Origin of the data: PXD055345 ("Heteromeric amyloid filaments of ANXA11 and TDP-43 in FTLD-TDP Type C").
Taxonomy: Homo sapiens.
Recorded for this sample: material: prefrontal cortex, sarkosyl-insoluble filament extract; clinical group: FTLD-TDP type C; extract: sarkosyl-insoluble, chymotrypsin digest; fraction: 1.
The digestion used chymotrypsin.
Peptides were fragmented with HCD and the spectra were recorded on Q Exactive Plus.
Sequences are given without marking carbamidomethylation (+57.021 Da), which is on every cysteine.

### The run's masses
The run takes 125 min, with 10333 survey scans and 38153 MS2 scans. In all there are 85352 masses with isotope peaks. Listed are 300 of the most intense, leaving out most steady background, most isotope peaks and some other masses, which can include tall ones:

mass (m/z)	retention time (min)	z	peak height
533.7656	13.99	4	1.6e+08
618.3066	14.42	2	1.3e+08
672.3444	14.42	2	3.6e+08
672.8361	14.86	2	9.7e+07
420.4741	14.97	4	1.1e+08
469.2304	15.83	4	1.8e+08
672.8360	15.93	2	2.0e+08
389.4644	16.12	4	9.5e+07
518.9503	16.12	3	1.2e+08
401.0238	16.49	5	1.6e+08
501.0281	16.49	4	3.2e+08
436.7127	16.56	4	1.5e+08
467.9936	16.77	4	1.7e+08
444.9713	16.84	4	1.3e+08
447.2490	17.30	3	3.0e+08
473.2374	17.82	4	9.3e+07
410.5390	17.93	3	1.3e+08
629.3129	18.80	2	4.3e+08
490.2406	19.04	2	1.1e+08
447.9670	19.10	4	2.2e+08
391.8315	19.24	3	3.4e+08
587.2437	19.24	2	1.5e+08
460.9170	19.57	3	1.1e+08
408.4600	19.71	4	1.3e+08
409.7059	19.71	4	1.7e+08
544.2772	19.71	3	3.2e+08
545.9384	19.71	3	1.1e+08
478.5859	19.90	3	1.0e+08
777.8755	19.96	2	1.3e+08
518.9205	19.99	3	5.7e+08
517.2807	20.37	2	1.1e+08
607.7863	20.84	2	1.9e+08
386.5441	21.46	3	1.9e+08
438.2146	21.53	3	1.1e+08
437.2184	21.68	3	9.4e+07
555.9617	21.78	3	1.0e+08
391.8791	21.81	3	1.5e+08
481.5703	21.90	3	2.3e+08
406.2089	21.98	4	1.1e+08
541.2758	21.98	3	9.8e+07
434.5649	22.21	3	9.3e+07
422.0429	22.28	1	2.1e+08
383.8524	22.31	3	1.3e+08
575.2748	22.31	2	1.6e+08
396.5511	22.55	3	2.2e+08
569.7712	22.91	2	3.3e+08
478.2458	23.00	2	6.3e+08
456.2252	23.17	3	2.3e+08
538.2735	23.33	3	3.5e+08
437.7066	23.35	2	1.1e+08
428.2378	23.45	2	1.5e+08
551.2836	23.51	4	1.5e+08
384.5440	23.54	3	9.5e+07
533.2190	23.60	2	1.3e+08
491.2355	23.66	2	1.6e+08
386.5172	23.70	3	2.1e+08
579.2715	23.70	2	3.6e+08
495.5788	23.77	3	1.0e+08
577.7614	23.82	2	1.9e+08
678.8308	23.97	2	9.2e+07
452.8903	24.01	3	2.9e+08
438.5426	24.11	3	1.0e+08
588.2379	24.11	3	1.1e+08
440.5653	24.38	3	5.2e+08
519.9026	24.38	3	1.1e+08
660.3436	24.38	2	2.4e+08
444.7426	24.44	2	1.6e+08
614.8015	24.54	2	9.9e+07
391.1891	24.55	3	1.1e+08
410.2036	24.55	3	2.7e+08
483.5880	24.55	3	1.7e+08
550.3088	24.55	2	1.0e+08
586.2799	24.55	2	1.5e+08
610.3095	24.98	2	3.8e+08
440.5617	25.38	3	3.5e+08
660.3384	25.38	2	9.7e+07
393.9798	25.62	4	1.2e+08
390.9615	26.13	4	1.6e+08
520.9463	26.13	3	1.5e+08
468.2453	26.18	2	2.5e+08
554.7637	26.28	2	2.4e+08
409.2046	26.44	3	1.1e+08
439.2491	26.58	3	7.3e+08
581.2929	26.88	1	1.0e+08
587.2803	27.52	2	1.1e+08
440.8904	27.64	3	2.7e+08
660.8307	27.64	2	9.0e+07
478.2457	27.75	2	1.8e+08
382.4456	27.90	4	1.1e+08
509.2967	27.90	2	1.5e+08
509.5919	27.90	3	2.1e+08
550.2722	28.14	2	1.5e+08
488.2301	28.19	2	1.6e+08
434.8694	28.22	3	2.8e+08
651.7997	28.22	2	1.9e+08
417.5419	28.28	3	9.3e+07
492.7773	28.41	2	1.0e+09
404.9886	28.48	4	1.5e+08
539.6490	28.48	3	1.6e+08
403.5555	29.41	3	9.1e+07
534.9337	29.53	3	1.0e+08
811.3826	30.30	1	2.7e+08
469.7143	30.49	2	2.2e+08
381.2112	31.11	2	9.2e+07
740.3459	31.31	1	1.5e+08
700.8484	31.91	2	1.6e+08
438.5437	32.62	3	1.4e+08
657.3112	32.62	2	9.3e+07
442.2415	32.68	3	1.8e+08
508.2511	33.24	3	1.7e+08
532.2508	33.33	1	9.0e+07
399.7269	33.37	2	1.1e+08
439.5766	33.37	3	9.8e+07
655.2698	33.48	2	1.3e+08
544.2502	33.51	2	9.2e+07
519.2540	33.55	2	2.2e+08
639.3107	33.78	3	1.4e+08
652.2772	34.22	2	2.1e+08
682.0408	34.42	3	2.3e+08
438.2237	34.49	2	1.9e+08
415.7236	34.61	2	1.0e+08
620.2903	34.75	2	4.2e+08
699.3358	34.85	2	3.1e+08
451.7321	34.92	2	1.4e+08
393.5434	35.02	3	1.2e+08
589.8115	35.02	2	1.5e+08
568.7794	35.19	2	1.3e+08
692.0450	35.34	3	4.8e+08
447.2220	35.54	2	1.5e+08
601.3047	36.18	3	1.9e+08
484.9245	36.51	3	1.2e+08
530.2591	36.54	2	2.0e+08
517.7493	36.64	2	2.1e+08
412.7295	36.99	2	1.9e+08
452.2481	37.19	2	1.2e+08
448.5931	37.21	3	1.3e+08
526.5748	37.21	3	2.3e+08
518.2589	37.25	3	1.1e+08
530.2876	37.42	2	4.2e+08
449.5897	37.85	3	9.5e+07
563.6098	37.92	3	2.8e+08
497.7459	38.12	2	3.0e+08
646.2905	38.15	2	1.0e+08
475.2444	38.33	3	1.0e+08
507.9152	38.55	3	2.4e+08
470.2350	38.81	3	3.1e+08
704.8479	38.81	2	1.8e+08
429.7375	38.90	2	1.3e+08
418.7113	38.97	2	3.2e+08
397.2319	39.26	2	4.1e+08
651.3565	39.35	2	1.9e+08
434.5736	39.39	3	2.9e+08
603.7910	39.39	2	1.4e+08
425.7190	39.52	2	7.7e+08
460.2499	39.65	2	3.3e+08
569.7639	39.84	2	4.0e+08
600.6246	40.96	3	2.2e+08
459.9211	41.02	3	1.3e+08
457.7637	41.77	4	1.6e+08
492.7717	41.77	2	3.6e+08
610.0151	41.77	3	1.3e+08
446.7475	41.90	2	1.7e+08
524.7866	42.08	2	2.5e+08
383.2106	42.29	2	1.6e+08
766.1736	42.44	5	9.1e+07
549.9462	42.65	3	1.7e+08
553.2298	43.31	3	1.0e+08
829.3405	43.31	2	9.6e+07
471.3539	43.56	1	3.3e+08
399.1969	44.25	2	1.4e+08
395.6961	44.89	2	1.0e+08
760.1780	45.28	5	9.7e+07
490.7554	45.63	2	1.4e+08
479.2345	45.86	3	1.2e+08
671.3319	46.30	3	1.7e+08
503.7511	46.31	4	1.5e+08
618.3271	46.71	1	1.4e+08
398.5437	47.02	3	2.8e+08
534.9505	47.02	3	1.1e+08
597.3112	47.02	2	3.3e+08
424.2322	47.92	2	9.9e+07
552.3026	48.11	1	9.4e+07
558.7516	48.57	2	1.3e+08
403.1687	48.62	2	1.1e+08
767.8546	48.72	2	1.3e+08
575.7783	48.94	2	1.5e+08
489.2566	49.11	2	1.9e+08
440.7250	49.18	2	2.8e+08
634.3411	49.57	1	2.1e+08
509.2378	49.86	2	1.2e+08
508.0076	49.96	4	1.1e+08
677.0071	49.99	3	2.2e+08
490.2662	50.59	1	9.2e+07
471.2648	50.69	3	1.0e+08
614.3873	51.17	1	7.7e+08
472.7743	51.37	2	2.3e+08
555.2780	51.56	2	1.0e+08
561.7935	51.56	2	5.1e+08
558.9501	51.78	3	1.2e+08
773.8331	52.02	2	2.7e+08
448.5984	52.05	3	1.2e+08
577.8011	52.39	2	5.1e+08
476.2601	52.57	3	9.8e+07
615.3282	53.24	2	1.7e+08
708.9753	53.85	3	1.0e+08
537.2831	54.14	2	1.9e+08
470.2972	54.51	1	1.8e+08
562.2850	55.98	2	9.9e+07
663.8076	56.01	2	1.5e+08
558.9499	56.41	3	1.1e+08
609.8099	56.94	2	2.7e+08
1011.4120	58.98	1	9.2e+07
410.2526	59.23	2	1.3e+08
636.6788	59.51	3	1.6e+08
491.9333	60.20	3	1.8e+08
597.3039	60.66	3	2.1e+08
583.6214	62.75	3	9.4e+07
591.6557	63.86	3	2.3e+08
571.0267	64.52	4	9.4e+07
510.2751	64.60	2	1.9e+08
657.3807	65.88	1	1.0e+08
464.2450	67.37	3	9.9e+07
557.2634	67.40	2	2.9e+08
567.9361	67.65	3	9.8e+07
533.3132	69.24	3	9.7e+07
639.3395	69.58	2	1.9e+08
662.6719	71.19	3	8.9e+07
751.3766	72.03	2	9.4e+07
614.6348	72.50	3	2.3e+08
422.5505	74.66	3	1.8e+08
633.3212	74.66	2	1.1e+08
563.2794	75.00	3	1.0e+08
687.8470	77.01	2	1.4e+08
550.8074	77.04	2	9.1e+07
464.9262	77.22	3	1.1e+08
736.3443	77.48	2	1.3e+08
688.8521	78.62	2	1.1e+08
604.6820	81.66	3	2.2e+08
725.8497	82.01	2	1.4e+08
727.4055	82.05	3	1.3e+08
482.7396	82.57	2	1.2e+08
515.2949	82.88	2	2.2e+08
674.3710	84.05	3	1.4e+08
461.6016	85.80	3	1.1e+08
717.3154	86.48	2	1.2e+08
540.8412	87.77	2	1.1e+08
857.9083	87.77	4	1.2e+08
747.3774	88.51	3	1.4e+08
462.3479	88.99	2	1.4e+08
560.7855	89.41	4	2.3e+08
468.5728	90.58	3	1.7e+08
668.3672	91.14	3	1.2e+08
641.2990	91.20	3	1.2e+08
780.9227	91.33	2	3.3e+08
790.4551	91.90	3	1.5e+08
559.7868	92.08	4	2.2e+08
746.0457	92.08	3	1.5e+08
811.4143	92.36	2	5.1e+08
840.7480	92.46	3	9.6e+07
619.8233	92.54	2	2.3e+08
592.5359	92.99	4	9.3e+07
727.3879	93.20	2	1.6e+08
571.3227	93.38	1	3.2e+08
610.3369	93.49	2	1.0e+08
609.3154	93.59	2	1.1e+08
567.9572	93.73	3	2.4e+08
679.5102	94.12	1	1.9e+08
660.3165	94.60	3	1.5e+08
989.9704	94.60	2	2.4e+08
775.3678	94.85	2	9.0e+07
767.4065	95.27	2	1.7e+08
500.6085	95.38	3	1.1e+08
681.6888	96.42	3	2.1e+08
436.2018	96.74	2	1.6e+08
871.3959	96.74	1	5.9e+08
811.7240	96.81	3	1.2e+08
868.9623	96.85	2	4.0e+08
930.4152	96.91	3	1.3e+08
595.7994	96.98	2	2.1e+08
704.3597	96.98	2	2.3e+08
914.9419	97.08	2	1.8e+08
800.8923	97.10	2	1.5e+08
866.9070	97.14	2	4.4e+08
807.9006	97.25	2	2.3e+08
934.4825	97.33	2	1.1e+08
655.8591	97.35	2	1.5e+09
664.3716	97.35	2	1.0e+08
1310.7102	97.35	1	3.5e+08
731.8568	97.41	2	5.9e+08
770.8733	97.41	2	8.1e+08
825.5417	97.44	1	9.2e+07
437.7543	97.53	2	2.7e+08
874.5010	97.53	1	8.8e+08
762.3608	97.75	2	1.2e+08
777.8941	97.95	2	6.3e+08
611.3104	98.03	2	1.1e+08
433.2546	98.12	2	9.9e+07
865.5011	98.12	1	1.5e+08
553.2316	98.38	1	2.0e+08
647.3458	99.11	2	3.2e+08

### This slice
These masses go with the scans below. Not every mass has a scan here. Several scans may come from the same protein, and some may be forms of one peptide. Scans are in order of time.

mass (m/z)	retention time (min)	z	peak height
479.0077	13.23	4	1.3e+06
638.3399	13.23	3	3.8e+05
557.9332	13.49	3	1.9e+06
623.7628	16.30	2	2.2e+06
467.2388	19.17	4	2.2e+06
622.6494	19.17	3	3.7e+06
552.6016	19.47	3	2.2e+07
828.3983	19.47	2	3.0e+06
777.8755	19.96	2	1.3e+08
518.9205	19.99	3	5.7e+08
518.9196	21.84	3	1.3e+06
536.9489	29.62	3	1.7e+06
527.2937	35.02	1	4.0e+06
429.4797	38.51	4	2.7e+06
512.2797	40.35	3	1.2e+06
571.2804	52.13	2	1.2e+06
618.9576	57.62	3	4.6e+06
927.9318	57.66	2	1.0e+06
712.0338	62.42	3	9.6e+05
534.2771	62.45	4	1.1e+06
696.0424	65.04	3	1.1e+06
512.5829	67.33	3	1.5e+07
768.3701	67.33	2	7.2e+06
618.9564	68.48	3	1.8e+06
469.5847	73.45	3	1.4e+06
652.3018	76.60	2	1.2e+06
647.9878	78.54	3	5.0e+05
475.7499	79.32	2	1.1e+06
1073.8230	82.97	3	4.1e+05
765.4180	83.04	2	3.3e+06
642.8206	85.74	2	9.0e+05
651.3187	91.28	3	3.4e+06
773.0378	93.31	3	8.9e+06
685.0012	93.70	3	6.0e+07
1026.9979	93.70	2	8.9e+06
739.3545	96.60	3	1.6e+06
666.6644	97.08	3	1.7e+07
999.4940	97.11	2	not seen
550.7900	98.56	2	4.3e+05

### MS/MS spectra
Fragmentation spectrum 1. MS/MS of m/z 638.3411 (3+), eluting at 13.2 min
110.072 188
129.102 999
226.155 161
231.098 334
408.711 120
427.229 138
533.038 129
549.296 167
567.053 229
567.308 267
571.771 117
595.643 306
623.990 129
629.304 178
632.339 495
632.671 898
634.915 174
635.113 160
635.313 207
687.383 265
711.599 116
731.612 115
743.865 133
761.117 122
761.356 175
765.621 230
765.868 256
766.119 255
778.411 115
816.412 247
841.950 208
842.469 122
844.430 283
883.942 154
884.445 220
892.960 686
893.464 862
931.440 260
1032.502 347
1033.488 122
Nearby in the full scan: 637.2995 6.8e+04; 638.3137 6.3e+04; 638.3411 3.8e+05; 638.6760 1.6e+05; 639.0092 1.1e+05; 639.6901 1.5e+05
Sequence: KPSNKVVQTDETARKPD
Confidence in the match: 0.99
Interpreted peaks:
* 632.671 = p-NH3^3
* 893.464 = y16^2 iso1
* 892.960 = y16^2
* 632.339 = p-H2O^3
* 1032.502 = y9
* 231.098 = y2
* 595.643 = y16^3
* 844.430 = y15^2
* 687.383 = y6
* 931.440 = y8
* 816.412 = y7
* 884.445 = y16-NH3^2
* 841.950 = b15^2
* 549.296 = b10^2
* 226.155 = b2
* 883.942 = y16-H2O^2
* 427.229 = b4
* 408.711 = y7^2
* 571.771 = y10-H2O^2

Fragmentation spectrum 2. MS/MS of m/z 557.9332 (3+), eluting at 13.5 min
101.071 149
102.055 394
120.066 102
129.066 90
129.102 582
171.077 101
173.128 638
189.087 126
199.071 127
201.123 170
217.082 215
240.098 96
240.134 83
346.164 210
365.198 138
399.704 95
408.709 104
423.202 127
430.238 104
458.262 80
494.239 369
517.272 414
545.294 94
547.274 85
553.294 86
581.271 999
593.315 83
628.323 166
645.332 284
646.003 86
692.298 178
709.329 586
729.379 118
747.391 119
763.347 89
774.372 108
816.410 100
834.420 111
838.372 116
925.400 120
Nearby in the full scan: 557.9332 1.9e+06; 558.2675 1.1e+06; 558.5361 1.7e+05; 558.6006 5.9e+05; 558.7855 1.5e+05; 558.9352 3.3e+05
Sequence: SLKESTTSEQSARM(ox)T
Confidence in the match: 0.99
Interpreted peaks:
* 581.271 = y5
* 173.128 = a2
* 709.329 = y6
* 517.272 = y5-CH4SO
* 102.055 = y1-H2O
* 494.239 = y4
* 645.332 = y6-CH4SO
* 217.082 = int ES
* 346.164 = y6-H2O^2
* 692.298 = y6-NH3
* 201.123 = b2
* 101.071 = imm Q
* 423.202 = y3
* 199.071 = int ES-H2O
* 189.087 = int ST
* 925.400 = y8
* 747.391 = b7
* 729.379 = b7-H2O
* 838.372 = y7
* 834.420 = b8
* 774.372 = y7-CH4SO
* 430.238 = y4-CH4SO
* 408.709 = b8-H2O^2
* 120.066 = y1
* 171.077 = int ST-H2O
* 816.410 = b8-H2O
* 545.294 = b5
* 458.262 = b4

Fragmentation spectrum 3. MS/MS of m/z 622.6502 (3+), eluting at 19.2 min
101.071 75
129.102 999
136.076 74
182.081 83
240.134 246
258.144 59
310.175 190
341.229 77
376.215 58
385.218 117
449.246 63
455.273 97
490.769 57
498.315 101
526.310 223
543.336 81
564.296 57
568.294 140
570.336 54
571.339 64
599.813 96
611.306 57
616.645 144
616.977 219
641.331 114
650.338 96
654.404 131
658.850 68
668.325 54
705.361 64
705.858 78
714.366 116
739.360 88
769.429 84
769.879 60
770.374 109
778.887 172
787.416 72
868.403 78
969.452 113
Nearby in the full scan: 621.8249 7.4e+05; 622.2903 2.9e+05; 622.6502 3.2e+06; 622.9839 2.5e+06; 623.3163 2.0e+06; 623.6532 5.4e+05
Sequence: RAINAKDQTEATQEKY
Confidence in the match: 0.99
Interpreted peaks:
* 240.134 = int EK-H2O
* 526.310 = b5
* 616.977 = p-NH3^3
* 310.175 = y2
* 778.887 = b14^2
* 616.645 = p-H2O^3
* 654.404 = b6
* 385.218 = b7^2
* 714.366 = b13^2
* 641.331 = b12-H2O^2
* 969.452 = y8
* 770.374 = b14-NH3^2
* 498.315 = a5
* 455.273 = b4
* 599.813 = b11^2
* 650.338 = b12^2
* 739.360 = y6
* 769.429 = b7
* 182.081 = y1
* 705.858 = b13-NH3^2
* 868.403 = y7
* 341.229 = b3
* 101.071 = imm Q
* 136.076 = imm Y
* 705.361 = b13-H2O^2
* 449.246 = b8^2
* 769.879 = b14-H2O^2
* 258.144 = int EK
* 376.215 = b7-H2O^2
* 564.296 = b10^2
* 490.769 = b9-H2O^2
* 668.325 = y5

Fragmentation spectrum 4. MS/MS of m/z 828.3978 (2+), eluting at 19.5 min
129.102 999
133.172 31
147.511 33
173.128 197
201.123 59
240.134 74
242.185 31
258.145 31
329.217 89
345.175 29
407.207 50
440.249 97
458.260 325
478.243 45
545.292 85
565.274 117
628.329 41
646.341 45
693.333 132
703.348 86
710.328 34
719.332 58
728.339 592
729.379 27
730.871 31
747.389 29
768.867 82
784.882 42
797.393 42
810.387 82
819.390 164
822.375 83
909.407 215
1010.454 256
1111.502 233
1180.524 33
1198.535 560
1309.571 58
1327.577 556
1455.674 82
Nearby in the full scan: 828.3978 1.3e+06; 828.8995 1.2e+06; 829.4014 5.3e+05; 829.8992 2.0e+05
Relative to scan 2, the neutral mass is about 16.00 Da lighter. The peaks in common include scan 2's b2, b4, b5 and b7. Shifted by that mass: that scan's y3 to 407.207, y4 to 478.243, y5 to 565.274, y6 to 693.333, y7 to 822.375.
Sequence: SLKESTTSEQSARMT
Confidence in the match: 0.99
Interpreted peaks:
* 728.339 = y13^2
* 1198.535 = y11
* 1327.577 = y12
* 458.260 = b4
* 1010.454 = y9
* 1111.502 = y10
* 909.407 = y8
* 173.128 = a2
* 819.390 = p-H2O^2
* 693.333 = y6
* 565.274 = y5
* 440.249 = b4-H2O
* 329.217 = b3
* 703.348 = b13^2
* 545.292 = b5
* 822.375 = y7
* 768.867 = b14^2
* 1455.674 = y13
* 240.134 = int KE-H2O
* 201.123 = b2
* 1309.571 = y12-H2O
* 719.332 = y13-H2O^2
* 407.207 = y3
* 646.341 = b6
* 478.243 = y4
* 784.882 = y14^2
* 628.329 = b6-H2O
* 1180.524 = y11-H2O
* 258.145 = int KE
* 242.185 = int LK
* 747.389 = b7
* 345.175 = int KES
* 729.379 = b7-H2O

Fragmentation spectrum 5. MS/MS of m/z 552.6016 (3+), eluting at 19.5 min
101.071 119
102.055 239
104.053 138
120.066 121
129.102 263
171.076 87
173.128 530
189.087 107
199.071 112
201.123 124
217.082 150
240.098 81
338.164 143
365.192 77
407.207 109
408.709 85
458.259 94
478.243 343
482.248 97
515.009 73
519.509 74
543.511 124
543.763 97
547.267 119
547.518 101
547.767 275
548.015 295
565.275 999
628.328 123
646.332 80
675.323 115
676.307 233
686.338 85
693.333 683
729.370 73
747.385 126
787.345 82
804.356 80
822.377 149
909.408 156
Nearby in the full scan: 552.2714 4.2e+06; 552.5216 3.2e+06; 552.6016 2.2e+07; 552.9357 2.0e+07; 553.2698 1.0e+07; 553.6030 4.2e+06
Same neutral mass as scan 4, in a different charge state and at about the same time. The peaks in common include that scan's b4, b7, y3, y4, y5, y6, y7 and y8.
Sequence: SLKESTTSEQSARMT
Confidence in the match: 0.99
Interpreted peaks:
* 565.275 = y5
* 693.333 = y6
* 173.128 = a2
* 478.243 = y4
* 102.055 = y1-H2O
* 676.307 = y6-NH3
* 909.408 = y8
* 217.082 = int ES
* 822.377 = y7
* 338.164 = y6-H2O^2
* 104.053 = imm M
* 747.385 = b7
* 201.123 = b2
* 628.328 = b6-H2O
* 120.066 = y1
* 547.267 = y5-H2O
* 101.071 = imm Q
* 675.323 = y6-H2O
* 199.071 = int ES-H2O
* 407.207 = y3
* 189.087 = int ST
* 458.259 = b4
* 171.076 = int ST-H2O
* 408.709 = b8-H2O^2
* 365.192 = b7-H2O^2
* 729.370 = b7-H2O

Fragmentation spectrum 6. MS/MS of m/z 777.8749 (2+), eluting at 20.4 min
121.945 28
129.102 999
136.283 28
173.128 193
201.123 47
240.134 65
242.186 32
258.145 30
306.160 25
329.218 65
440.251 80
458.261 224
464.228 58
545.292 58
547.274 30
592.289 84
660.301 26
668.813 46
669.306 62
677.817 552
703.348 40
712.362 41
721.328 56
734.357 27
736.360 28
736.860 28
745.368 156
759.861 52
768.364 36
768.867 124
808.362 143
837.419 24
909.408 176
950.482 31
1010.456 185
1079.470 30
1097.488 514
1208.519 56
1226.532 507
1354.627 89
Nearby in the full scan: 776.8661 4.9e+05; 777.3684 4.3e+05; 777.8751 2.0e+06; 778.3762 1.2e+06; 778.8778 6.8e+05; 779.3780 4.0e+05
Relative to scan 4, the neutral mass is about 101.05 Da lighter. Shared peaks include scan 4's b2, b3, b4, b5 and b13^2. Moved by the same mass: scan 4's y3 to 306.160 (y2 here), y5 to 464.228 (y4 here), y6 to 592.289 (y5 here), y7 to 721.328 (y6 here), y8 to 808.362 (y7 here).
Sequence: SLKESTTSEQSARM
Confidence in the match: 0.99
Interpreted peaks:
* 677.817 = y12^2
* 1097.488 = y10
* 1226.532 = y11
* 458.261 = b4
* 173.128 = a2
* 1010.456 = y9
* 909.408 = y8
* 808.362 = y7
* 768.867 = p-H2O^2
* 1354.627 = y12
* 592.289 = y5
* 440.251 = b4-H2O
* 329.218 = b3
* 240.134 = int KE-H2O
* 669.306 = y12-NH3^2
* 545.292 = b5
* 464.228 = y4
* 721.328 = y6
* 1208.519 = y11-H2O
* 201.123 = b2
* 668.813 = y12-H2O^2
* 703.348 = b13^2
* 242.186 = int LK
* 258.145 = int KE
* 1079.470 = y10-H2O
* 734.357 = y13^2
* 306.160 = y2

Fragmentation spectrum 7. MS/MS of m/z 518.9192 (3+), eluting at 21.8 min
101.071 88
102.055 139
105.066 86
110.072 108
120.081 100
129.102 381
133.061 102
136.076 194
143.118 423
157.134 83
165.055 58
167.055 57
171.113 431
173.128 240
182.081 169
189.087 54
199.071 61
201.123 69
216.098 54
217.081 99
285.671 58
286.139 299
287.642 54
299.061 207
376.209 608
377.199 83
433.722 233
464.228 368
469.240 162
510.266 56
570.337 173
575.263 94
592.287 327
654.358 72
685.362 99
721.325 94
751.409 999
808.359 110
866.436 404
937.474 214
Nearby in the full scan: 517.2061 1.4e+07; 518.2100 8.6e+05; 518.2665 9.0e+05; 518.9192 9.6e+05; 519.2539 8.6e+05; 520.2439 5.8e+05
Same neutral mass as scan 6, in a different charge state. Shared peaks include scan 6's b2, y4, y5, y6 and y7.
Sequence: SLKESTTSEQSARM
Confidence in the match: 0.90
Interpreted peaks:
* 464.228 = y4
* 592.287 = y5
* 173.128 = a2
* 102.055 = imm E
* 808.359 = y7
* 575.263 = y5-NH3
* 721.325 = y6
* 101.071 = imm Q
* 377.199 = y3
* 201.123 = b2
* 287.642 = y5-H2O^2

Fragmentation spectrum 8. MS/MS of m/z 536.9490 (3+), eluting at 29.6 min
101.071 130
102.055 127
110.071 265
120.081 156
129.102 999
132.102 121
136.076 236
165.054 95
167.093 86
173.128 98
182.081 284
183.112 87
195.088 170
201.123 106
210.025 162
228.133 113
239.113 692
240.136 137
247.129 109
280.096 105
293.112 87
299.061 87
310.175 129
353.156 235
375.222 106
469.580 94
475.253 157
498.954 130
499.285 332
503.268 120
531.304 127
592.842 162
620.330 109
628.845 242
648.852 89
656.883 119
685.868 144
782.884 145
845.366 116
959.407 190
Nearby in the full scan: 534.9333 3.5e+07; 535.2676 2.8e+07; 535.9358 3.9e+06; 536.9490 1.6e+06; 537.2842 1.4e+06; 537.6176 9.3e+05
Sequence: THNPSQAEKLQKDL
Confidence in the match: 0.90
Interpreted peaks:
* 239.113 = b2
* 499.285 = int EKLQ
* 110.071 = imm H
* 628.845 = y11^2
* 353.156 = b3
* 685.868 = y12^2
* 101.071 = imm Q
* 102.055 = imm E
* 132.102 = y1
* 503.268 = y13^3
* 620.330 = y11-NH3^2
* 247.129 = y2
* 375.222 = y3

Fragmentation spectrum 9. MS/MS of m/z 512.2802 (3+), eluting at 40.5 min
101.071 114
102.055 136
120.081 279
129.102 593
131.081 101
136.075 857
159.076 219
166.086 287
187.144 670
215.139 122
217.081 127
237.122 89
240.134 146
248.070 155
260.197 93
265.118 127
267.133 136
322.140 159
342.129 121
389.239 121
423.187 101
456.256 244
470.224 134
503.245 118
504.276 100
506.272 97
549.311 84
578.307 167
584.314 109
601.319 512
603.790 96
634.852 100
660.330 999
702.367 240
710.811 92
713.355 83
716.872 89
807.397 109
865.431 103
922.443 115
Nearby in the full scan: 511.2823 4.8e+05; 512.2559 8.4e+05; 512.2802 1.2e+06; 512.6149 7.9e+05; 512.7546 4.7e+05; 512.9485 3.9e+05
Sequence: RAIDQEEKGKITF
Confidence in the match: 0.99
Interpreted peaks:
* 166.086 = y1
* 120.081 = imm F
* 456.256 = b4
* 578.307 = b10^2
* 267.133 = y2
* 102.055 = imm E
* 101.071 = imm Q
* 584.314 = b5
* 634.852 = b11^2
* 506.272 = p-H2O^3
* 713.355 = b6
Likely co-fragmented peptide: TGYTPDEKL, charge 2, m/z 512.25; its peaks: b2 159.076, y2 260.197, b3 322.140, y3 389.239, b4 423.187, y5 601.319, y6 702.367, y7 865.431, y8 922.443

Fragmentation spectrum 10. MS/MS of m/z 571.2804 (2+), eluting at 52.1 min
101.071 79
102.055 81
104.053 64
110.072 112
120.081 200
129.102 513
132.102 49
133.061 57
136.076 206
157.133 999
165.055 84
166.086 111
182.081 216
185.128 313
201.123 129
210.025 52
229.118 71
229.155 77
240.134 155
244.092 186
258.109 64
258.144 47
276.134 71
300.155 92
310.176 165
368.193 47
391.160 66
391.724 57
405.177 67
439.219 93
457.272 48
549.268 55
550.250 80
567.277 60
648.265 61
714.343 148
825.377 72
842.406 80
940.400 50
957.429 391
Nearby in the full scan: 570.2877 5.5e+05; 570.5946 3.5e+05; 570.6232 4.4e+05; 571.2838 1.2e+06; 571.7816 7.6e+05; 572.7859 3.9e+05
Sequence: ALDQFQEKY
Confidence in the match: 0.99
Interpreted peaks:
* 157.133 = a2
* 957.429 = y7
* 185.128 = b2
* 182.081 = y1
* 136.076 = imm Y
* 120.081 = imm F
* 244.092 = int DQ
* 310.176 = y2
* 240.134 = int EK-H2O
* 714.343 = y5
* 201.123 = int LD-CO
* 439.219 = y3
* 300.155 = b3
* 102.055 = imm E
* 550.250 = y4-NH3
* 842.406 = y6
* 101.071 = imm Q
* 825.377 = y6-NH3
* 276.134 = int QF
* 229.118 = int LD
* 405.177 = int FQE
* 391.160 = int DQF
* 258.109 = int QE
* 567.277 = y4
* 549.268 = y4-H2O
* 940.400 = y7-NH3
* 258.144 = int EK

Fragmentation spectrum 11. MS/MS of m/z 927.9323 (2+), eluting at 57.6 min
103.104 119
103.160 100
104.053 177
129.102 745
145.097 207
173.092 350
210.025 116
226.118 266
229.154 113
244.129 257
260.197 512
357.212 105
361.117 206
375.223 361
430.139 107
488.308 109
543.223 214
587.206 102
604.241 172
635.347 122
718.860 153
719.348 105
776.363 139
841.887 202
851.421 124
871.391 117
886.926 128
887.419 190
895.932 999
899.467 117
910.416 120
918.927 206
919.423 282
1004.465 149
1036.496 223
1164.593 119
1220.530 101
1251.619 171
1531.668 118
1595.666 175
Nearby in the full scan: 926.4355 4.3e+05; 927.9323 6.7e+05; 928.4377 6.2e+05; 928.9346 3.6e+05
Sequence: TAMDNASKNASEM(ox)IDKL
Confidence in the match: 0.99
Interpreted peaks:
* 895.932 = p-CH4SO^2
* 260.197 = y2
* 375.223 = y3
* 173.092 = b2
* 919.423 = p-NH3^2
* 244.129 = int DK
* 1036.496 = y9
* 145.097 = a2
* 361.117 = int MDN
* 918.927 = p-H2O^2
* 841.887 = y15^2
* 104.053 = imm M
* 1595.666 = b15
* 604.241 = b6
* 1251.619 = y11
* 718.860 = y13^2
* 1004.465 = b10
* 776.363 = y14^2
* 851.421 = y7
* 635.347 = y5
* 1164.593 = y10
* 1531.668 = b15-CH4SO
* 488.308 = y4
* 357.212 = y3-H2O
* 587.206 = b6-NH3
* 1220.530 = b12

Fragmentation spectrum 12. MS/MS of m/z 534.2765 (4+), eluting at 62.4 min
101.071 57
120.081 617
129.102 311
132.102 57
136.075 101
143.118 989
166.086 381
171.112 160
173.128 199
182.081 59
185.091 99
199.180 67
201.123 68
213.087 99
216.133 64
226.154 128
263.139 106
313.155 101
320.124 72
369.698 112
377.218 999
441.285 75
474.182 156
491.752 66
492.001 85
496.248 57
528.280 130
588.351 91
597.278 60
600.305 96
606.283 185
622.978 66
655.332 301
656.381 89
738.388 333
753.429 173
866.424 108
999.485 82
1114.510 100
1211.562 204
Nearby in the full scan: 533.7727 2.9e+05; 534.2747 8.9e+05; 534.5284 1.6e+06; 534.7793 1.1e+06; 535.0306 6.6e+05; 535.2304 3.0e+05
Sequence: GIPDQARVAPSSSDPKSKFF
Confidence in the match: 0.90
Interpreted peaks:
* 377.218 = y6^2
* 143.118 = a2
* 120.081 = imm F
* 166.086 = y1
* 738.388 = b7
* 655.332 = y18^3
* 753.429 = y6
* 171.112 = b2
* 474.182 = int PSSSD
* 528.280 = y4
* 226.154 = int PK
* 369.698 = b7^2
* 313.155 = y2
* 213.087 = int PD
* 185.091 = int PS
* 588.351 = int PKSKF
* 656.381 = y5
* 492.001 = y18^4 iso1
* 491.752 = y18^4
* 622.978 = y17^3
* 216.133 = int KS
* 101.071 = imm Q

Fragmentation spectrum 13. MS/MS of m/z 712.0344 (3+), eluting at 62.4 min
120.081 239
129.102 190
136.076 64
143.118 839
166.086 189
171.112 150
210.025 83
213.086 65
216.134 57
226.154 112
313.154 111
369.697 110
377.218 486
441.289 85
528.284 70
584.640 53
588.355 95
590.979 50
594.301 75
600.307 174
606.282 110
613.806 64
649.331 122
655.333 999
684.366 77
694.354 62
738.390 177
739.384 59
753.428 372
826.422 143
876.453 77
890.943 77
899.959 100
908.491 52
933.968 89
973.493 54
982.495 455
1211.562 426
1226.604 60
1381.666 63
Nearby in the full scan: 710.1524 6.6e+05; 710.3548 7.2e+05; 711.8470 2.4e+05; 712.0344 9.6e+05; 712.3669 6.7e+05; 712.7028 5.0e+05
Same neutral mass as scan 12, at another charge and at about the same time. Shared peaks include that scan's b7, b7^2, y1, y2, y4, y6, y6^2 and y18^3.
Sequence: GIPDQARVAPSSSDPKSKFF
Confidence in the match: 0.99
Interpreted peaks:
* 655.333 = y18^3
* 143.118 = a2
* 377.218 = y6^2
* 982.495 = y18^2
* 753.428 = y6
* 120.081 = imm F
* 166.086 = y1
* 738.390 = b7
* 171.112 = b2
* 649.331 = y12^2
* 226.154 = int PK
* 313.154 = y2
* 369.697 = b7^2
* 933.968 = y17^2
* 876.453 = y16^2
* 528.284 = y4
* 213.086 = int PD
* 613.806 = y11^2
* 1381.666 = b14
* 1226.604 = y11
* 216.134 = int KS
* 973.493 = y18-H2O^2
* 908.491 = b9

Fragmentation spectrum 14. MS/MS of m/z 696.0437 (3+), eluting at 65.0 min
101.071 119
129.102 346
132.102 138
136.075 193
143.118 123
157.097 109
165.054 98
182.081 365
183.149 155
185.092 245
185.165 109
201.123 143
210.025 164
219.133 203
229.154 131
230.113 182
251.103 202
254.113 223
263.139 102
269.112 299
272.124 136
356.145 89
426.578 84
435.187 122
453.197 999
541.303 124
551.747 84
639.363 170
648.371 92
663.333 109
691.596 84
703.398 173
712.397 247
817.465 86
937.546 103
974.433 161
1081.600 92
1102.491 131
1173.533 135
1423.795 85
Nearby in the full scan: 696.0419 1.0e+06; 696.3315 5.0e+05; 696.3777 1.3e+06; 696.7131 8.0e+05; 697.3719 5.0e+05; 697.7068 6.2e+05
Sequence: AVKGPKGEAVGSITQPLPSSY
Confidence in the match: 0.90
Interpreted peaks:
* 453.197 = y4
* 182.081 = y1
* 129.102 = int VG-CO
* 269.112 = y2
* 712.397 = b15^2
* 185.092 = int PS
* 254.113 = int PSS-H2O
* 251.103 = y2-H2O
* 136.075 = imm Y
* 230.113 = int TQ
* 703.398 = b15-H2O^2
* 639.363 = b14-H2O^2
* 201.123 = int SI
* 272.124 = int PSS
* 541.303 = b12^2
* 143.118 = a2
* 435.187 = y4-H2O
* 101.071 = imm Q
* 663.333 = y6
* 157.097 = int VG
* 937.546 = b10
* 648.371 = b14^2
* 1081.600 = b12
* 356.145 = y3
* 817.465 = b17^2
* 1423.795 = b15

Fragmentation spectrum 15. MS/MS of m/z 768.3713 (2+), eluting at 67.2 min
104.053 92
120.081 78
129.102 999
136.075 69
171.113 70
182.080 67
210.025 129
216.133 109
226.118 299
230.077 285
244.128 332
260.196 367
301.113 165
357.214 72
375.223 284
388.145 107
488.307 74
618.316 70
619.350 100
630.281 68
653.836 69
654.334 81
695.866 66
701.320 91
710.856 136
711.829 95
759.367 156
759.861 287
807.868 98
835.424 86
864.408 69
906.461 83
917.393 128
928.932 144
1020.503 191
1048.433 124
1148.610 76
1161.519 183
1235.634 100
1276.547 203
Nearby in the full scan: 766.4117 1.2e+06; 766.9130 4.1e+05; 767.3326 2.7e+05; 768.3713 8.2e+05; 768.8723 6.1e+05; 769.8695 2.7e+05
Relative to scan 11, this peptide measures about 319.12 Da lighter. Recurring here: scan 11's y2, y3 and y4. Moved by the same mass: scan 11's b15 to 1276.547 (b12 here).
Sequence: DNASKNASEMIDKL
Confidence in the match: 0.99
Interpreted peaks:
* 260.196 = y2
* 244.128 = int DK
* 759.861 = p-NH3^2
* 230.077 = b2
* 375.223 = y3
* 1276.547 = b12
* 1020.503 = y9
* 1161.519 = b11
* 301.113 = b3
* 759.367 = p-H2O^2
* 710.856 = y13^2
* 917.393 = b9
* 1048.433 = b10
* 216.133 = int SK
* 388.145 = b4
* 1235.634 = y11
* 619.350 = y5
* 104.053 = imm M
* 701.320 = b7
* 835.424 = y7
* 906.461 = y8
* 654.334 = y12^2 iso1
* 488.307 = y4
* 357.214 = y3-H2O
* 618.316 = y11^2
* 653.836 = y12^2
* 630.281 = b6

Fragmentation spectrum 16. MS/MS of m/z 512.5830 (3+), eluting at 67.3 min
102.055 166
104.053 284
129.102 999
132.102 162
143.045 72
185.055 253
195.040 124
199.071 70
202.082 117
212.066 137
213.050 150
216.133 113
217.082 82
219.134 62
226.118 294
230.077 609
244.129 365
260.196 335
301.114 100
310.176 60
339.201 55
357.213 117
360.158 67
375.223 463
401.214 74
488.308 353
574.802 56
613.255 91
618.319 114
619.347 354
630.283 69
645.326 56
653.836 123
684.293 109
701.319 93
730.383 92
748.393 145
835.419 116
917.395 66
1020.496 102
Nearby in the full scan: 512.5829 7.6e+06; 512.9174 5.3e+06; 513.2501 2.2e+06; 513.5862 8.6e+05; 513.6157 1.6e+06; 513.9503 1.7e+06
Same neutral mass as scan 15, in a different charge state and at about the same time. The peaks in common include that scan's y2, y3, y4, y5, y7, y9, y11^2 and y12^2.
Sequence: DNASKNASEMIDKL
Confidence in the match: 0.99
Interpreted peaks:
* 230.077 = b2
* 375.223 = y3
* 244.129 = int DK
* 619.347 = y5
* 488.308 = y4
* 260.196 = y2
* 104.053 = imm M
* 102.055 = imm E
* 132.102 = y1
* 213.050 = b2-NH3
* 748.393 = y6
* 212.066 = b2-H2O
* 653.836 = y12^2
* 357.213 = y3-H2O
* 202.082 = a2
* 835.419 = y7
* 618.319 = y11^2
* 216.133 = int SK
* 684.293 = b7-NH3
* 1020.496 = y9
* 301.114 = b3
* 701.319 = b7
* 730.383 = y6-H2O
* 613.255 = b6-NH3
* 217.082 = int SE
* 401.214 = int NASK
* 199.071 = int SE-H2O
* 630.283 = b6
* 360.158 = int MID
* 917.395 = b9
* 310.176 = y5^2
* 645.326 = y12-NH3^2
* 574.802 = y10^2

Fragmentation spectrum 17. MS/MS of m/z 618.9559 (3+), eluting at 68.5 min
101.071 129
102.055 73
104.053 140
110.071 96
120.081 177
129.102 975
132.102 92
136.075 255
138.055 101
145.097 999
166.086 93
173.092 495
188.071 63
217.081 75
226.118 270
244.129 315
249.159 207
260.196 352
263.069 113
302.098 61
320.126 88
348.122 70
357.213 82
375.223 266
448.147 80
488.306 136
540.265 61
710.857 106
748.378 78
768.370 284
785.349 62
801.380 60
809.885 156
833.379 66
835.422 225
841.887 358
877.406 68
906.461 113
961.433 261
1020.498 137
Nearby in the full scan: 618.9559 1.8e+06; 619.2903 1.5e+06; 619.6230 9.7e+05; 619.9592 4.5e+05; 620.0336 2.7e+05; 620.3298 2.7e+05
Same neutral mass as scan 11, at another charge, but 11 min later. A modification may sit on another residue here, which would move the fragments between the two sites. Shared peaks include that scan's b2, y2, y3, y4 and y15^2.
Sequence: TAM(ox)DNASKNASEMIDKL
Confidence in the match: 0.99
Interpreted peaks:
* 145.097 = a2
* 173.092 = b2
* 841.887 = y15^2
* 260.196 = y2
* 244.129 = int DK
* 768.370 = y14^2
* 375.223 = y3
* 835.422 = y7
* 809.885 = y15-CH4SO^2
* 104.053 = imm M
* 1020.498 = y9
* 488.306 = y4
* 263.069 = int M(ox)D
* 906.461 = y8
* 710.857 = y13^2
* 132.102 = y1
* 320.126 = b3
* 357.213 = y3-H2O
* 448.147 = int AM(ox)DN
* 217.081 = int SE
* 102.055 = imm E
* 348.122 = int SEM
* 877.406 = y16^2
* 833.379 = y15-NH3^2

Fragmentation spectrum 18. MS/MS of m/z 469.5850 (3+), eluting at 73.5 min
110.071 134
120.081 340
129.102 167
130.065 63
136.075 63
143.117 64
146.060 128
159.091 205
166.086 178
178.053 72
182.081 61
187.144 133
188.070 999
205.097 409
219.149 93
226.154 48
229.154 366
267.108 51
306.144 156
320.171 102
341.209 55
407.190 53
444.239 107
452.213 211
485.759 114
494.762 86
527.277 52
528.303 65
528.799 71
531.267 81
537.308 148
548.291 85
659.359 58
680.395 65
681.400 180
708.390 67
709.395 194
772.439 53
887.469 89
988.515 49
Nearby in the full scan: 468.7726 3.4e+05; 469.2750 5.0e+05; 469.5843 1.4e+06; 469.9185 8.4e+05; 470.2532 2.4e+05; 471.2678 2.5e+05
Sequence: RYPNKLDTITW
Confidence in the match: 0.99
Interpreted peaks:
* 205.097 = y1
* 159.091 = imm W
* 306.144 = y2
* 485.759 = b8-H2O^2
* 444.239 = b7^2
* 320.171 = b2
* 887.469 = b7
* 494.762 = b8^2
* 531.267 = b4
* 136.075 = imm Y
* 659.359 = b5
* 772.439 = b6
* 988.515 = b8

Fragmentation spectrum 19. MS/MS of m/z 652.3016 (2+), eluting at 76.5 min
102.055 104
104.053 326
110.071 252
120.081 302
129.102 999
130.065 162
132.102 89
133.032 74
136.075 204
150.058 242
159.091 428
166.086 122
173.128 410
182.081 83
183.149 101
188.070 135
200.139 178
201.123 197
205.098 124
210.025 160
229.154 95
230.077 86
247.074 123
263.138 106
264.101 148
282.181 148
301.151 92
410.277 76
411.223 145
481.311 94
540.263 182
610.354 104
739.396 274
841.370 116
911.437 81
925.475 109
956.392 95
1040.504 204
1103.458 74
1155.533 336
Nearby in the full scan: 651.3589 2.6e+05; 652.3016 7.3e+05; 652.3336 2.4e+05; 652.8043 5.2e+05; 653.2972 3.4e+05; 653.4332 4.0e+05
Sequence: KAPLAEEWDNM
Confidence in the match: 0.99
Interpreted peaks:
* 159.091 = imm W
* 104.053 = imm M
* 739.396 = b7
* 150.058 = y1
* 1040.504 = b9
* 540.263 = int PLAEE
* 200.139 = b2
* 282.181 = int APL
* 264.101 = y2
* 411.223 = int PLAE
* 247.074 = y2-NH3
* 925.475 = b8
* 102.055 = imm E
* 610.354 = b6
* 481.311 = b5
* 410.277 = b4

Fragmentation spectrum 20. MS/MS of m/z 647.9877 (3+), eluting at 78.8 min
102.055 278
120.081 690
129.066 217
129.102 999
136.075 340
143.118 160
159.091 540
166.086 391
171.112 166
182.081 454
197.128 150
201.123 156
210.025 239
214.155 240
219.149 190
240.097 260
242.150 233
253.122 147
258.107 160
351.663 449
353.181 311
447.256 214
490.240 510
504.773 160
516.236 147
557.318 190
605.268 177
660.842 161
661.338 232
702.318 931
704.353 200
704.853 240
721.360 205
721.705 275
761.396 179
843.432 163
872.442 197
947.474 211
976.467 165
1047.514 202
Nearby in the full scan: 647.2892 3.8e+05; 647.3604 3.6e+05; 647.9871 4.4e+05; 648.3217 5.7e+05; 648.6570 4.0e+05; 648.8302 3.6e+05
Sequence: EQLLQKEEELPDERW
Confidence in the match: 0.90
Interpreted peaks:
* 702.318 = y5
* 159.091 = imm W
* 490.240 = y3
* 351.663 = y5^2
* 353.181 = b3-H2O
* 102.055 = a1
* 240.097 = b2-H2O
* 661.338 = b11-NH3^2 iso1
* 605.268 = y4
* 660.842 = b11-NH3^2
* 258.107 = b2

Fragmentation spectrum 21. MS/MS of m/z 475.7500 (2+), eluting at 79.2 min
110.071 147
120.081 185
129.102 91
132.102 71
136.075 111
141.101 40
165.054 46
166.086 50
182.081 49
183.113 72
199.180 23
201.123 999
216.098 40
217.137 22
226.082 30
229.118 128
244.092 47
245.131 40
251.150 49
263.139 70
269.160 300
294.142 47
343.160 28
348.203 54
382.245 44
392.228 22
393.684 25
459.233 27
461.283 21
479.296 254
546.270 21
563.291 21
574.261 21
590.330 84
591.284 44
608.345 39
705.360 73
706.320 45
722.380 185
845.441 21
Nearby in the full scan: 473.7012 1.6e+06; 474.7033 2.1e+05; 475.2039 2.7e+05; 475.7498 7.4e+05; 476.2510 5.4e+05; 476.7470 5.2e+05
Sequence: DLNEPLHL
Confidence in the match: 0.99
Interpreted peaks:
* 201.123 = a2
* 269.160 = y2
* 479.296 = y4
* 722.380 = y6
* 110.071 = imm H
* 229.118 = b2
* 590.330 = y5-H2O
* 705.360 = y6-NH3
* 132.102 = y1
* 348.203 = int PLH
* 251.150 = y2-H2O
* 244.092 = int NE
* 382.245 = y3
* 216.098 = int NE-CO
* 608.345 = y5
* 226.082 = int NE-H2O
* 343.160 = b3
* 461.283 = y4-H2O

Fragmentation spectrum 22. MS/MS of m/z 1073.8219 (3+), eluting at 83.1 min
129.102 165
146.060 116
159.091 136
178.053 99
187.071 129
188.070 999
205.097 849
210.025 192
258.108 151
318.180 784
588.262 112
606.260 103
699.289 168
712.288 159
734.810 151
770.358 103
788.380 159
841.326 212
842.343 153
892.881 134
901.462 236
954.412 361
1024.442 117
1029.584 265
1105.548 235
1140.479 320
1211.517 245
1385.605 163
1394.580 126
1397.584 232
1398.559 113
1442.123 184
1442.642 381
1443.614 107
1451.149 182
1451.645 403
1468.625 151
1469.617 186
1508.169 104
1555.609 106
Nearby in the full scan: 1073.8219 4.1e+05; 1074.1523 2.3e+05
Sequence: TEQSHEELGEAGEASQTETVSEENKSLIW with an M+1 precursor
Confidence in the match: 0.85
Interpreted peaks:
* 205.097 = y1
* 318.180 = y2
* 1451.645 = b27^2 iso1
* 1442.642 = b27-NH3^2
* 954.412 = b8
* 1140.479 = b10
* 1211.517 = b11
* 1105.548 = y9
* 1397.584 = b13
* 841.326 = b7
* 1469.617 = b14 iso1
* 1442.123 = b27-H2O^2
* 1451.149 = b27^2
* 699.289 = b13^2
* 1385.605 = b26-H2O^2
* 712.288 = b6
* 734.810 = b14^2
* 1468.625 = b14
* 258.108 = int EQ
* 159.091 = imm W
* 892.881 = b17^2
* 187.071 = int GE
* 606.260 = b11^2

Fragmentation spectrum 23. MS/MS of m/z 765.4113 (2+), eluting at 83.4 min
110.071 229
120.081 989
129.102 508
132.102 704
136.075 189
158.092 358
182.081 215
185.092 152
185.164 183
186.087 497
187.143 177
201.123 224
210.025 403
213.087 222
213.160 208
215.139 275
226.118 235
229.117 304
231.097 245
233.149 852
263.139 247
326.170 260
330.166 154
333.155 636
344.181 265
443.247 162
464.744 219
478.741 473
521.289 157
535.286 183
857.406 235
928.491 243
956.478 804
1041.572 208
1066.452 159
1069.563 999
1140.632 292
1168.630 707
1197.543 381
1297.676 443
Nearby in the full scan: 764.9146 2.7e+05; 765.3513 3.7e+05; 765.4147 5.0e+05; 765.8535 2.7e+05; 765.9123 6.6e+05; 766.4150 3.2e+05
Sequence: IDQTRENVLVETL
Confidence in the match: 0.99
Interpreted peaks:
* 1069.563 = b9
* 233.149 = y2
* 956.478 = b8
* 1168.630 = b10
* 132.102 = y1
* 478.741 = b8^2
* 1297.676 = b11
* 229.117 = b2
* 1140.632 = a10
* 215.139 = y2-H2O
* 344.181 = y3-H2O
* 231.097 = int ET
* 857.406 = b7
* 201.123 = a2
* 213.087 = int ET-H2O
* 213.160 = int VL
* 1041.572 = a9
* 185.164 = int VL-CO
* 535.286 = b9^2
* 443.247 = y4-H2O
* 330.166 = int VET

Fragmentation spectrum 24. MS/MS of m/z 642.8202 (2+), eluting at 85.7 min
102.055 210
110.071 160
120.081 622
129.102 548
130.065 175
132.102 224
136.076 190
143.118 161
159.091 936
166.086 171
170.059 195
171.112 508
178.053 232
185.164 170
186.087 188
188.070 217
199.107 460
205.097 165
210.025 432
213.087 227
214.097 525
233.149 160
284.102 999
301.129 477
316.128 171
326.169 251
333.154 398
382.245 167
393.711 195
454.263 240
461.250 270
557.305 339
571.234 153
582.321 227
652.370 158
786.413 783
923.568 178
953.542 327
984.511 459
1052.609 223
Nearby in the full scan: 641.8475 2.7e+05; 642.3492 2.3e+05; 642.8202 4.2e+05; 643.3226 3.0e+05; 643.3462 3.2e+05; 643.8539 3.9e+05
Sequence: WNPTPDIKQW
Confidence in the match: 0.99
Interpreted peaks:
* 284.102 = b2-NH3
* 159.091 = imm W
* 786.413 = y6
* 171.112 = int PT-CO
* 301.129 = b2
* 199.107 = int PT
* 984.511 = y8
* 333.154 = y2
* 557.305 = y4-NH3
* 461.250 = y3
* 326.169 = int PDI
* 454.263 = int PDIK
* 213.087 = int PD
* 582.321 = int PDIKQ
* 393.711 = y6^2
* 316.128 = y2-NH3
* 205.097 = y1
* 652.370 = int PTPDIK

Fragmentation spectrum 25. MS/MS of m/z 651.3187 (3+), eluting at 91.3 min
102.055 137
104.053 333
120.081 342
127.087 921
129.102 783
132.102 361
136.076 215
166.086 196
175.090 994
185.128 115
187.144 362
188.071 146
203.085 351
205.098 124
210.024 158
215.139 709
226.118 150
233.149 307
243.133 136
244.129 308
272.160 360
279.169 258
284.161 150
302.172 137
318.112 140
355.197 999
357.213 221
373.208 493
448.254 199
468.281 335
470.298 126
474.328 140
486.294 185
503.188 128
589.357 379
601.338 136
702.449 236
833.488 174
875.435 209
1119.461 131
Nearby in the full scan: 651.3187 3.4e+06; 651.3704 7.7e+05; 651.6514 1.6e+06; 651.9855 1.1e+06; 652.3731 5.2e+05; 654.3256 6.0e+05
Sequence: AMDNASKNASEMIDKLTL
Confidence in the match: 0.99
Interpreted peaks:
* 175.090 = a2
* 215.139 = y2-H2O
* 589.357 = y5
* 132.102 = y1
* 203.085 = b2
* 104.053 = imm M
* 233.149 = y2
* 702.449 = y6
* 357.213 = int IDK
* 875.435 = y16^2
* 833.488 = y7
* 318.112 = b3
* 474.328 = y4
* 102.055 = imm E
* 1119.461 = b11
* 503.188 = b5
* 470.298 = int IDKL

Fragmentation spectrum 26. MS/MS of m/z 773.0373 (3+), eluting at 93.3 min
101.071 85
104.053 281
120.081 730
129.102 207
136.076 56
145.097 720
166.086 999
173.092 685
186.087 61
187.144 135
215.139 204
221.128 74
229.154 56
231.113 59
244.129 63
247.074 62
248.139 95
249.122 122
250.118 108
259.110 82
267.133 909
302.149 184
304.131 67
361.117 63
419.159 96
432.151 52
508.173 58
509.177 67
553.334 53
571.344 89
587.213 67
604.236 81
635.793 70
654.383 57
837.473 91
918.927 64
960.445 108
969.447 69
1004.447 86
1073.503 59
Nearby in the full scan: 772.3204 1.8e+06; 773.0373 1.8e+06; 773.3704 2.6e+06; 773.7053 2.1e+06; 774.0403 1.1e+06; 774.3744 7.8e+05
Relative to scan 11, this peptide measures about 462.24 Da heavier. Recurring here: that scan's b2, b6 and b10. Moved by the same mass: that scan's y3 to 837.473 (y7 here).
Sequence: TAMDNASKNASEM(ox)IDKLTLTF
Confidence in the match: 0.99
Interpreted peaks:
* 166.086 = y1
* 267.133 = y2
* 120.081 = imm F
* 145.097 = a2
* 173.092 = b2
* 104.053 = imm M
* 215.139 = int LT
* 187.144 = int LT-CO
* 249.122 = y2-H2O
* 960.445 = b18-H2O^2
* 419.159 = b4
* 837.473 = y7
* 1004.447 = b10
* 604.236 = b6
* 969.447 = b18^2
* 304.131 = b3
* 587.213 = b6-NH3
* 918.927 = b17^2
* 244.129 = int DK
* 361.117 = int MDN
* 247.074 = int MD
* 186.087 = int NA
* 432.151 = int AMDN

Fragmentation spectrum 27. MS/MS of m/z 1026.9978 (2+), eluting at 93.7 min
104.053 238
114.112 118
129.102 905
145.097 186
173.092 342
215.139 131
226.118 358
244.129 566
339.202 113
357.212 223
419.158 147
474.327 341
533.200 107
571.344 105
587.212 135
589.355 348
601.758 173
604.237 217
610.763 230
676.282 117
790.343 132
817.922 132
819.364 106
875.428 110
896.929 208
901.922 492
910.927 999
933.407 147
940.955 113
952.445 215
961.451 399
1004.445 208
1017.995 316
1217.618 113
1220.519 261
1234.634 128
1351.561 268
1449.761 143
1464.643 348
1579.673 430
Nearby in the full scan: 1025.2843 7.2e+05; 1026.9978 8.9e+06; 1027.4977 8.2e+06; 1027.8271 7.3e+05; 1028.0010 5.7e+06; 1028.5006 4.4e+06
Against scan 25, the neutral mass is about 101.05 Da heavier. The peaks in common include that scan's y4, y5 and y16^2. Shifted by that mass: that scan's b3 to 419.158 (b4 here), b5 to 604.237 (b6 here), b11 to 1220.519 (b12 here).
Sequence: TAMDNASKNASEMIDKLTL
Confidence in the match: 0.99
Interpreted peaks:
* 910.927 = b17^2
* 244.129 = int DK
* 901.922 = b17-H2O^2
* 1579.673 = b15
* 961.451 = b18^2
* 589.355 = y5
* 1464.643 = b14
* 173.092 = b2
* 474.327 = y4
* 1017.995 = p-H2O^2
* 1351.561 = b13
* 1220.519 = b12
* 104.053 = imm M
* 610.763 = b12^2
* 357.212 = int IDK
* 604.237 = b6
* 952.445 = b18-H2O^2
* 1004.445 = b10
* 145.097 = a2
* 601.758 = b12-H2O^2
* 419.158 = b4
* 933.407 = b9
* 1449.761 = y13
* 587.212 = b6-NH3
* 790.343 = b15^2
* 817.922 = y15^2
* 215.139 = y2-H2O
* 1234.634 = y11
* 676.282 = b13^2
* 940.955 = y17^2
* 875.428 = y16^2
* 533.200 = b5
* 819.364 = b8
* 571.344 = y5-H2O

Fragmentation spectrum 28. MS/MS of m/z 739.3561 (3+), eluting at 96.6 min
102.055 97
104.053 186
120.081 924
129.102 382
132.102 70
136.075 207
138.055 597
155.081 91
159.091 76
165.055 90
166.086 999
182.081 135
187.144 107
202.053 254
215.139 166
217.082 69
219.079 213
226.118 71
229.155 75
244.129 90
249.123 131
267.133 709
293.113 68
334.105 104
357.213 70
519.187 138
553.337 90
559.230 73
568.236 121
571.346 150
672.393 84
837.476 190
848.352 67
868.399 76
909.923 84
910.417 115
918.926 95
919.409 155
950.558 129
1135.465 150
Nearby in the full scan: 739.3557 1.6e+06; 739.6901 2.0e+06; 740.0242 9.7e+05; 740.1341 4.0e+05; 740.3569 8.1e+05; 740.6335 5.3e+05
Relative to scan 26, the neutral mass is about 101.04 Da lighter. Shared peaks include that scan's y1, y2 and y7. Moved by the same mass, divided by the ion's charge: scan 26's b17^2 to 868.399 (b16^2 here), b18^2 to 918.926 (b17^2 here).
Sequence: AM(ox)DNASKNASEMIDKLTLTF
Confidence in the match: 0.99
Interpreted peaks:
* 166.086 = y1
* 120.081 = imm F
* 267.133 = y2
* 219.079 = b2
* 837.476 = y7
* 104.053 = imm M
* 215.139 = int LT
* 1135.465 = b11
* 519.187 = b5
* 249.123 = y2-H2O
* 950.558 = y8
* 568.236 = b11^2
* 910.417 = b17-NH3^2
* 187.144 = int LT-CO
* 334.105 = b3
* 102.055 = imm E
* 918.926 = b17^2
* 155.081 = b2-CH4SO
* 244.129 = int DK
* 909.923 = b17-H2O^2
* 868.399 = b16^2
* 559.230 = b11-H2O^2
* 357.213 = int IDK
* 217.082 = int SE
* 848.352 = b8

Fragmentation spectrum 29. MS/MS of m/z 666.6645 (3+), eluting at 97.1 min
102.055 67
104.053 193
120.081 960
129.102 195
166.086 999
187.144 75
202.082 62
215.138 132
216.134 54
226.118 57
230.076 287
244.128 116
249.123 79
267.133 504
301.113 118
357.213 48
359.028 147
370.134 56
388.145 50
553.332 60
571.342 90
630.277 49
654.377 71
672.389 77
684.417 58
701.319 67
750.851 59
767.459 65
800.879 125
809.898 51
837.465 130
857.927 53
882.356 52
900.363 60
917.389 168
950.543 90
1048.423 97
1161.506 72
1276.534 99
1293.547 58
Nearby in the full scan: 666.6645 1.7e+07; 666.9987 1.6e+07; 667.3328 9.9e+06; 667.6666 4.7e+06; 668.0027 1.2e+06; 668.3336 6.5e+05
Compared with scan 15, the neutral mass is about 462.24 Da heavier. The peaks in common include scan 15's b3, b4, b6, b7, b9, b10, b11 and b12. Shifted by that mass: that scan's y3 to 837.465 (y7 here), y4 to 950.543 (y8 here).
Sequence: DNASKNASEMIDKLTLTF
Confidence in the match: 0.99
Interpreted peaks:
* 166.086 = y1
* 120.081 = imm F
* 267.133 = y2
* 230.076 = b2
* 104.053 = imm M
* 917.389 = b9
* 215.138 = int LT
* 837.465 = y7
* 800.879 = b15-H2O^2
* 301.113 = b3
* 244.128 = int DK
* 1276.534 = b12
* 1048.423 = b10
* 950.543 = y8
* 249.123 = y2-H2O
* 187.144 = int LT-CO
* 1161.506 = b11
* 102.055 = imm E
* 701.319 = b7
* 202.082 = a2
* 900.363 = b9-NH3
* 750.851 = b14-NH3^2
* 370.134 = b4-H2O
* 216.134 = int SK
* 857.927 = b16-NH3^2
* 809.898 = b15^2
* 388.145 = b4
* 630.277 = b6
* 357.213 = int IDK

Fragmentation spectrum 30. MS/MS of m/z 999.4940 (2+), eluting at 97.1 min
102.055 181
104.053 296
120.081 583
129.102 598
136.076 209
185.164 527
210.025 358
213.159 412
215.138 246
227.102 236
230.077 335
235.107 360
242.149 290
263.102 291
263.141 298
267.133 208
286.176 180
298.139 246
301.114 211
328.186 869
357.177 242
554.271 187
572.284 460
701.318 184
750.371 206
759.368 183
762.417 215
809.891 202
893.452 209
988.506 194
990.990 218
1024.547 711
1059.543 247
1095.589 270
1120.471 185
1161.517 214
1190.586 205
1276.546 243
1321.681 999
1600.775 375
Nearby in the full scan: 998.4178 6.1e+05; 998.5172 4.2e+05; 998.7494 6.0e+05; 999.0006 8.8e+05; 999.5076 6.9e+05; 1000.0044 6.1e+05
The same neutral mass as scan 29, at another charge and at about the same time. Shared peaks include that scan's b2, b3, b7, b11, b12, b15^2 and y2.
Sequence: DNASKNASEMIDKLTLTF
Confidence in the match: 0.90
Interpreted peaks:
* 120.081 = imm F
* 1600.775 = b15-H2O
* 230.077 = b2
* 104.053 = imm M
* 1276.546 = b12
* 990.990 = p-NH3^2
* 1161.517 = b11
* 301.114 = b3
* 267.133 = y2
* 809.891 = b15^2
* 701.318 = b7
* 759.368 = b14^2
* 102.055 = imm E

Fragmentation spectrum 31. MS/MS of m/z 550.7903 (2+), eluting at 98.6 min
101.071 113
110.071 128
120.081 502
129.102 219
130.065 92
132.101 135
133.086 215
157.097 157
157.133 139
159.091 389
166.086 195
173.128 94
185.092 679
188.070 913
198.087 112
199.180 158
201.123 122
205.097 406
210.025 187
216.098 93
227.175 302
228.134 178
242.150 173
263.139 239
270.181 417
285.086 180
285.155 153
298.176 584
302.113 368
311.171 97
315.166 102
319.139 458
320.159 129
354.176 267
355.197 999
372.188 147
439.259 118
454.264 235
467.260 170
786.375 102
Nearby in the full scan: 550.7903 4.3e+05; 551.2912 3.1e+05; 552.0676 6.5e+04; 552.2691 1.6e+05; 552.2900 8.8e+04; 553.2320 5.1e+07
Sequence: (ac)-AALGVQSINW
Confidence in the match: 0.99
Interpreted peaks:
* 355.197 = b4
* 185.092 = b2
* 298.176 = b3
* 319.139 = y2
* 270.181 = a3
* 205.097 = y1
* 159.091 = imm W
* 302.113 = y2-NH3
* 454.264 = b5
* 228.134 = int VQ
* 242.150 = int ALG
* 157.097 = a2
* 285.155 = int GVQ
* 372.188 = int GVQS
* 201.123 = int SI
* 101.071 = imm Q
* 198.087 = int QS-H2O
* 786.375 = y7-NH3
* 315.166 = int VQS
* 173.128 = int SI-CO
* 216.098 = int QS

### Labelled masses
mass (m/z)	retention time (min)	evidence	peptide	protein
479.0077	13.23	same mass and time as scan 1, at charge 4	KPSNKVVQTDETARKPD	UBA6
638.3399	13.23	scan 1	KPSNKVVQTDETARKPD	UBA6
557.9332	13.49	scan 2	SLKESTTSEQSARM(ox)T	ATP5F1C
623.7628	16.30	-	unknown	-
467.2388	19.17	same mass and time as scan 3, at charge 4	RAINAKDQTEATQEKY	OSBPL8
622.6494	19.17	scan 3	RAINAKDQTEATQEKY	OSBPL8
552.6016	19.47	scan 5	SLKESTTSEQSARMT	ATP5F1C
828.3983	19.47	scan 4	SLKESTTSEQSARMT	ATP5F1C
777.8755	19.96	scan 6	SLKESTTSEQSARM	ATP5F1C
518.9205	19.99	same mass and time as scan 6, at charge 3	SLKESTTSEQSARM	ATP5F1C
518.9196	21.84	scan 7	SLKESTTSEQSARM	ATP5F1C
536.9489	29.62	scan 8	THNPSQAEKLQKDL	SEC24B
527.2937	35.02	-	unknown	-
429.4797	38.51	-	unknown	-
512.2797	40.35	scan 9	RAIDQEEKGKITF	LPCAT1
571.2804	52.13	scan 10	ALDQFQEKY	UBA6
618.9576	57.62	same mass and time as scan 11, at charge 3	TAMDNASKNASEM(ox)IDKL	ATP5F1C
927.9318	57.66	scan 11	TAMDNASKNASEM(ox)IDKL	ATP5F1C
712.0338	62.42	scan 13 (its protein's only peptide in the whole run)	GIPDQARVAPSSSDPKSKFF	CMTR1 (rests on one peptide)
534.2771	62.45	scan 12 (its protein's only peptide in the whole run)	GIPDQARVAPSSSDPKSKFF	CMTR1 (rests on one peptide)
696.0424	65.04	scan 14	AVKGPKGEAVGSITQPLPSSY	OSBPL8
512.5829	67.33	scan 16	DNASKNASEMIDKL	ATP5F1C
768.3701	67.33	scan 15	DNASKNASEMIDKL	ATP5F1C
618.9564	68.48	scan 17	TAM(ox)DNASKNASEMIDKL	ATP5F1C
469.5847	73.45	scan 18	RYPNKLDTITW	LPCAT1
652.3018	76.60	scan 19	KAPLAEEWDNM	MAOB
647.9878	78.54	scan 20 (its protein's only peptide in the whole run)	EQLLQKEEELPDERW	DDHD1 (rests on one peptide)
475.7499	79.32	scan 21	DLNEPLHL	UBA6
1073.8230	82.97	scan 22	TEQSHEELGEAGEASQTETVSEENKSLIW with an M+1 precursor	OSBPL8
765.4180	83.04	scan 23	IDQTRENVLVETL	MAOB
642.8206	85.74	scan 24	WNPTPDIKQW	OSBPL8
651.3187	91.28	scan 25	AMDNASKNASEMIDKLTL	ATP5F1C
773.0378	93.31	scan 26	TAMDNASKNASEM(ox)IDKLTLTF	ATP5F1C
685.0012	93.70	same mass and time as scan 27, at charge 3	TAMDNASKNASEMIDKLTL	ATP5F1C
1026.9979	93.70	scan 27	TAMDNASKNASEMIDKLTL	ATP5F1C
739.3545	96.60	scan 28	AM(ox)DNASKNASEMIDKLTLTF	ATP5F1C
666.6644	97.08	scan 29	DNASKNASEMIDKLTLTF	ATP5F1C
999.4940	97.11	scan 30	DNASKNASEMIDKLTLTF	ATP5F1C
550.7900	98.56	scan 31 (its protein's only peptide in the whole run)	(ac)-AALGVQSINW	TGM3 (rests on one peptide)

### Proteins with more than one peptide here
- Scans 1, 10 and 21: 3 peptides of Ubiquitin-like modifier-activating enzyme 6 (UBA6, A0AVT1). These scans cover residues 331-339, 748-755 and 796-812 of its 1052 residues.
- Scans 2, 4, 5, 6, 7, 11, 15, 16, 17, 25, 26, 27, 28, 29 and 30: 9 peptides of ATP synthase F(1) complex subunit gamma, mitochondrial (ATP5F1C, P36542). These scans cover residues 241-275 of its 298 residues.
- Scans 3, 14, 22 and 24: 4 peptides of Oxysterol-binding protein-related protein 8 (OSBPL8, Q9BZF1). These scans cover residues 222-242, 380-408, 657-666 and 692-707 of its 889 residues.
- Scans 9 and 18: 2 peptides of Lysophosphatidylcholine acyltransferase 1 (LPCAT1, Q8NF37). These scans cover residues 237-247 and 461-473 of its 534 residues.
- Scans 19 and 23: 2 peptides of Amine oxidase [flavin-containing] B (MAOB, P27338). These scans cover residues 136-146 and 238-250 of its 520 residues.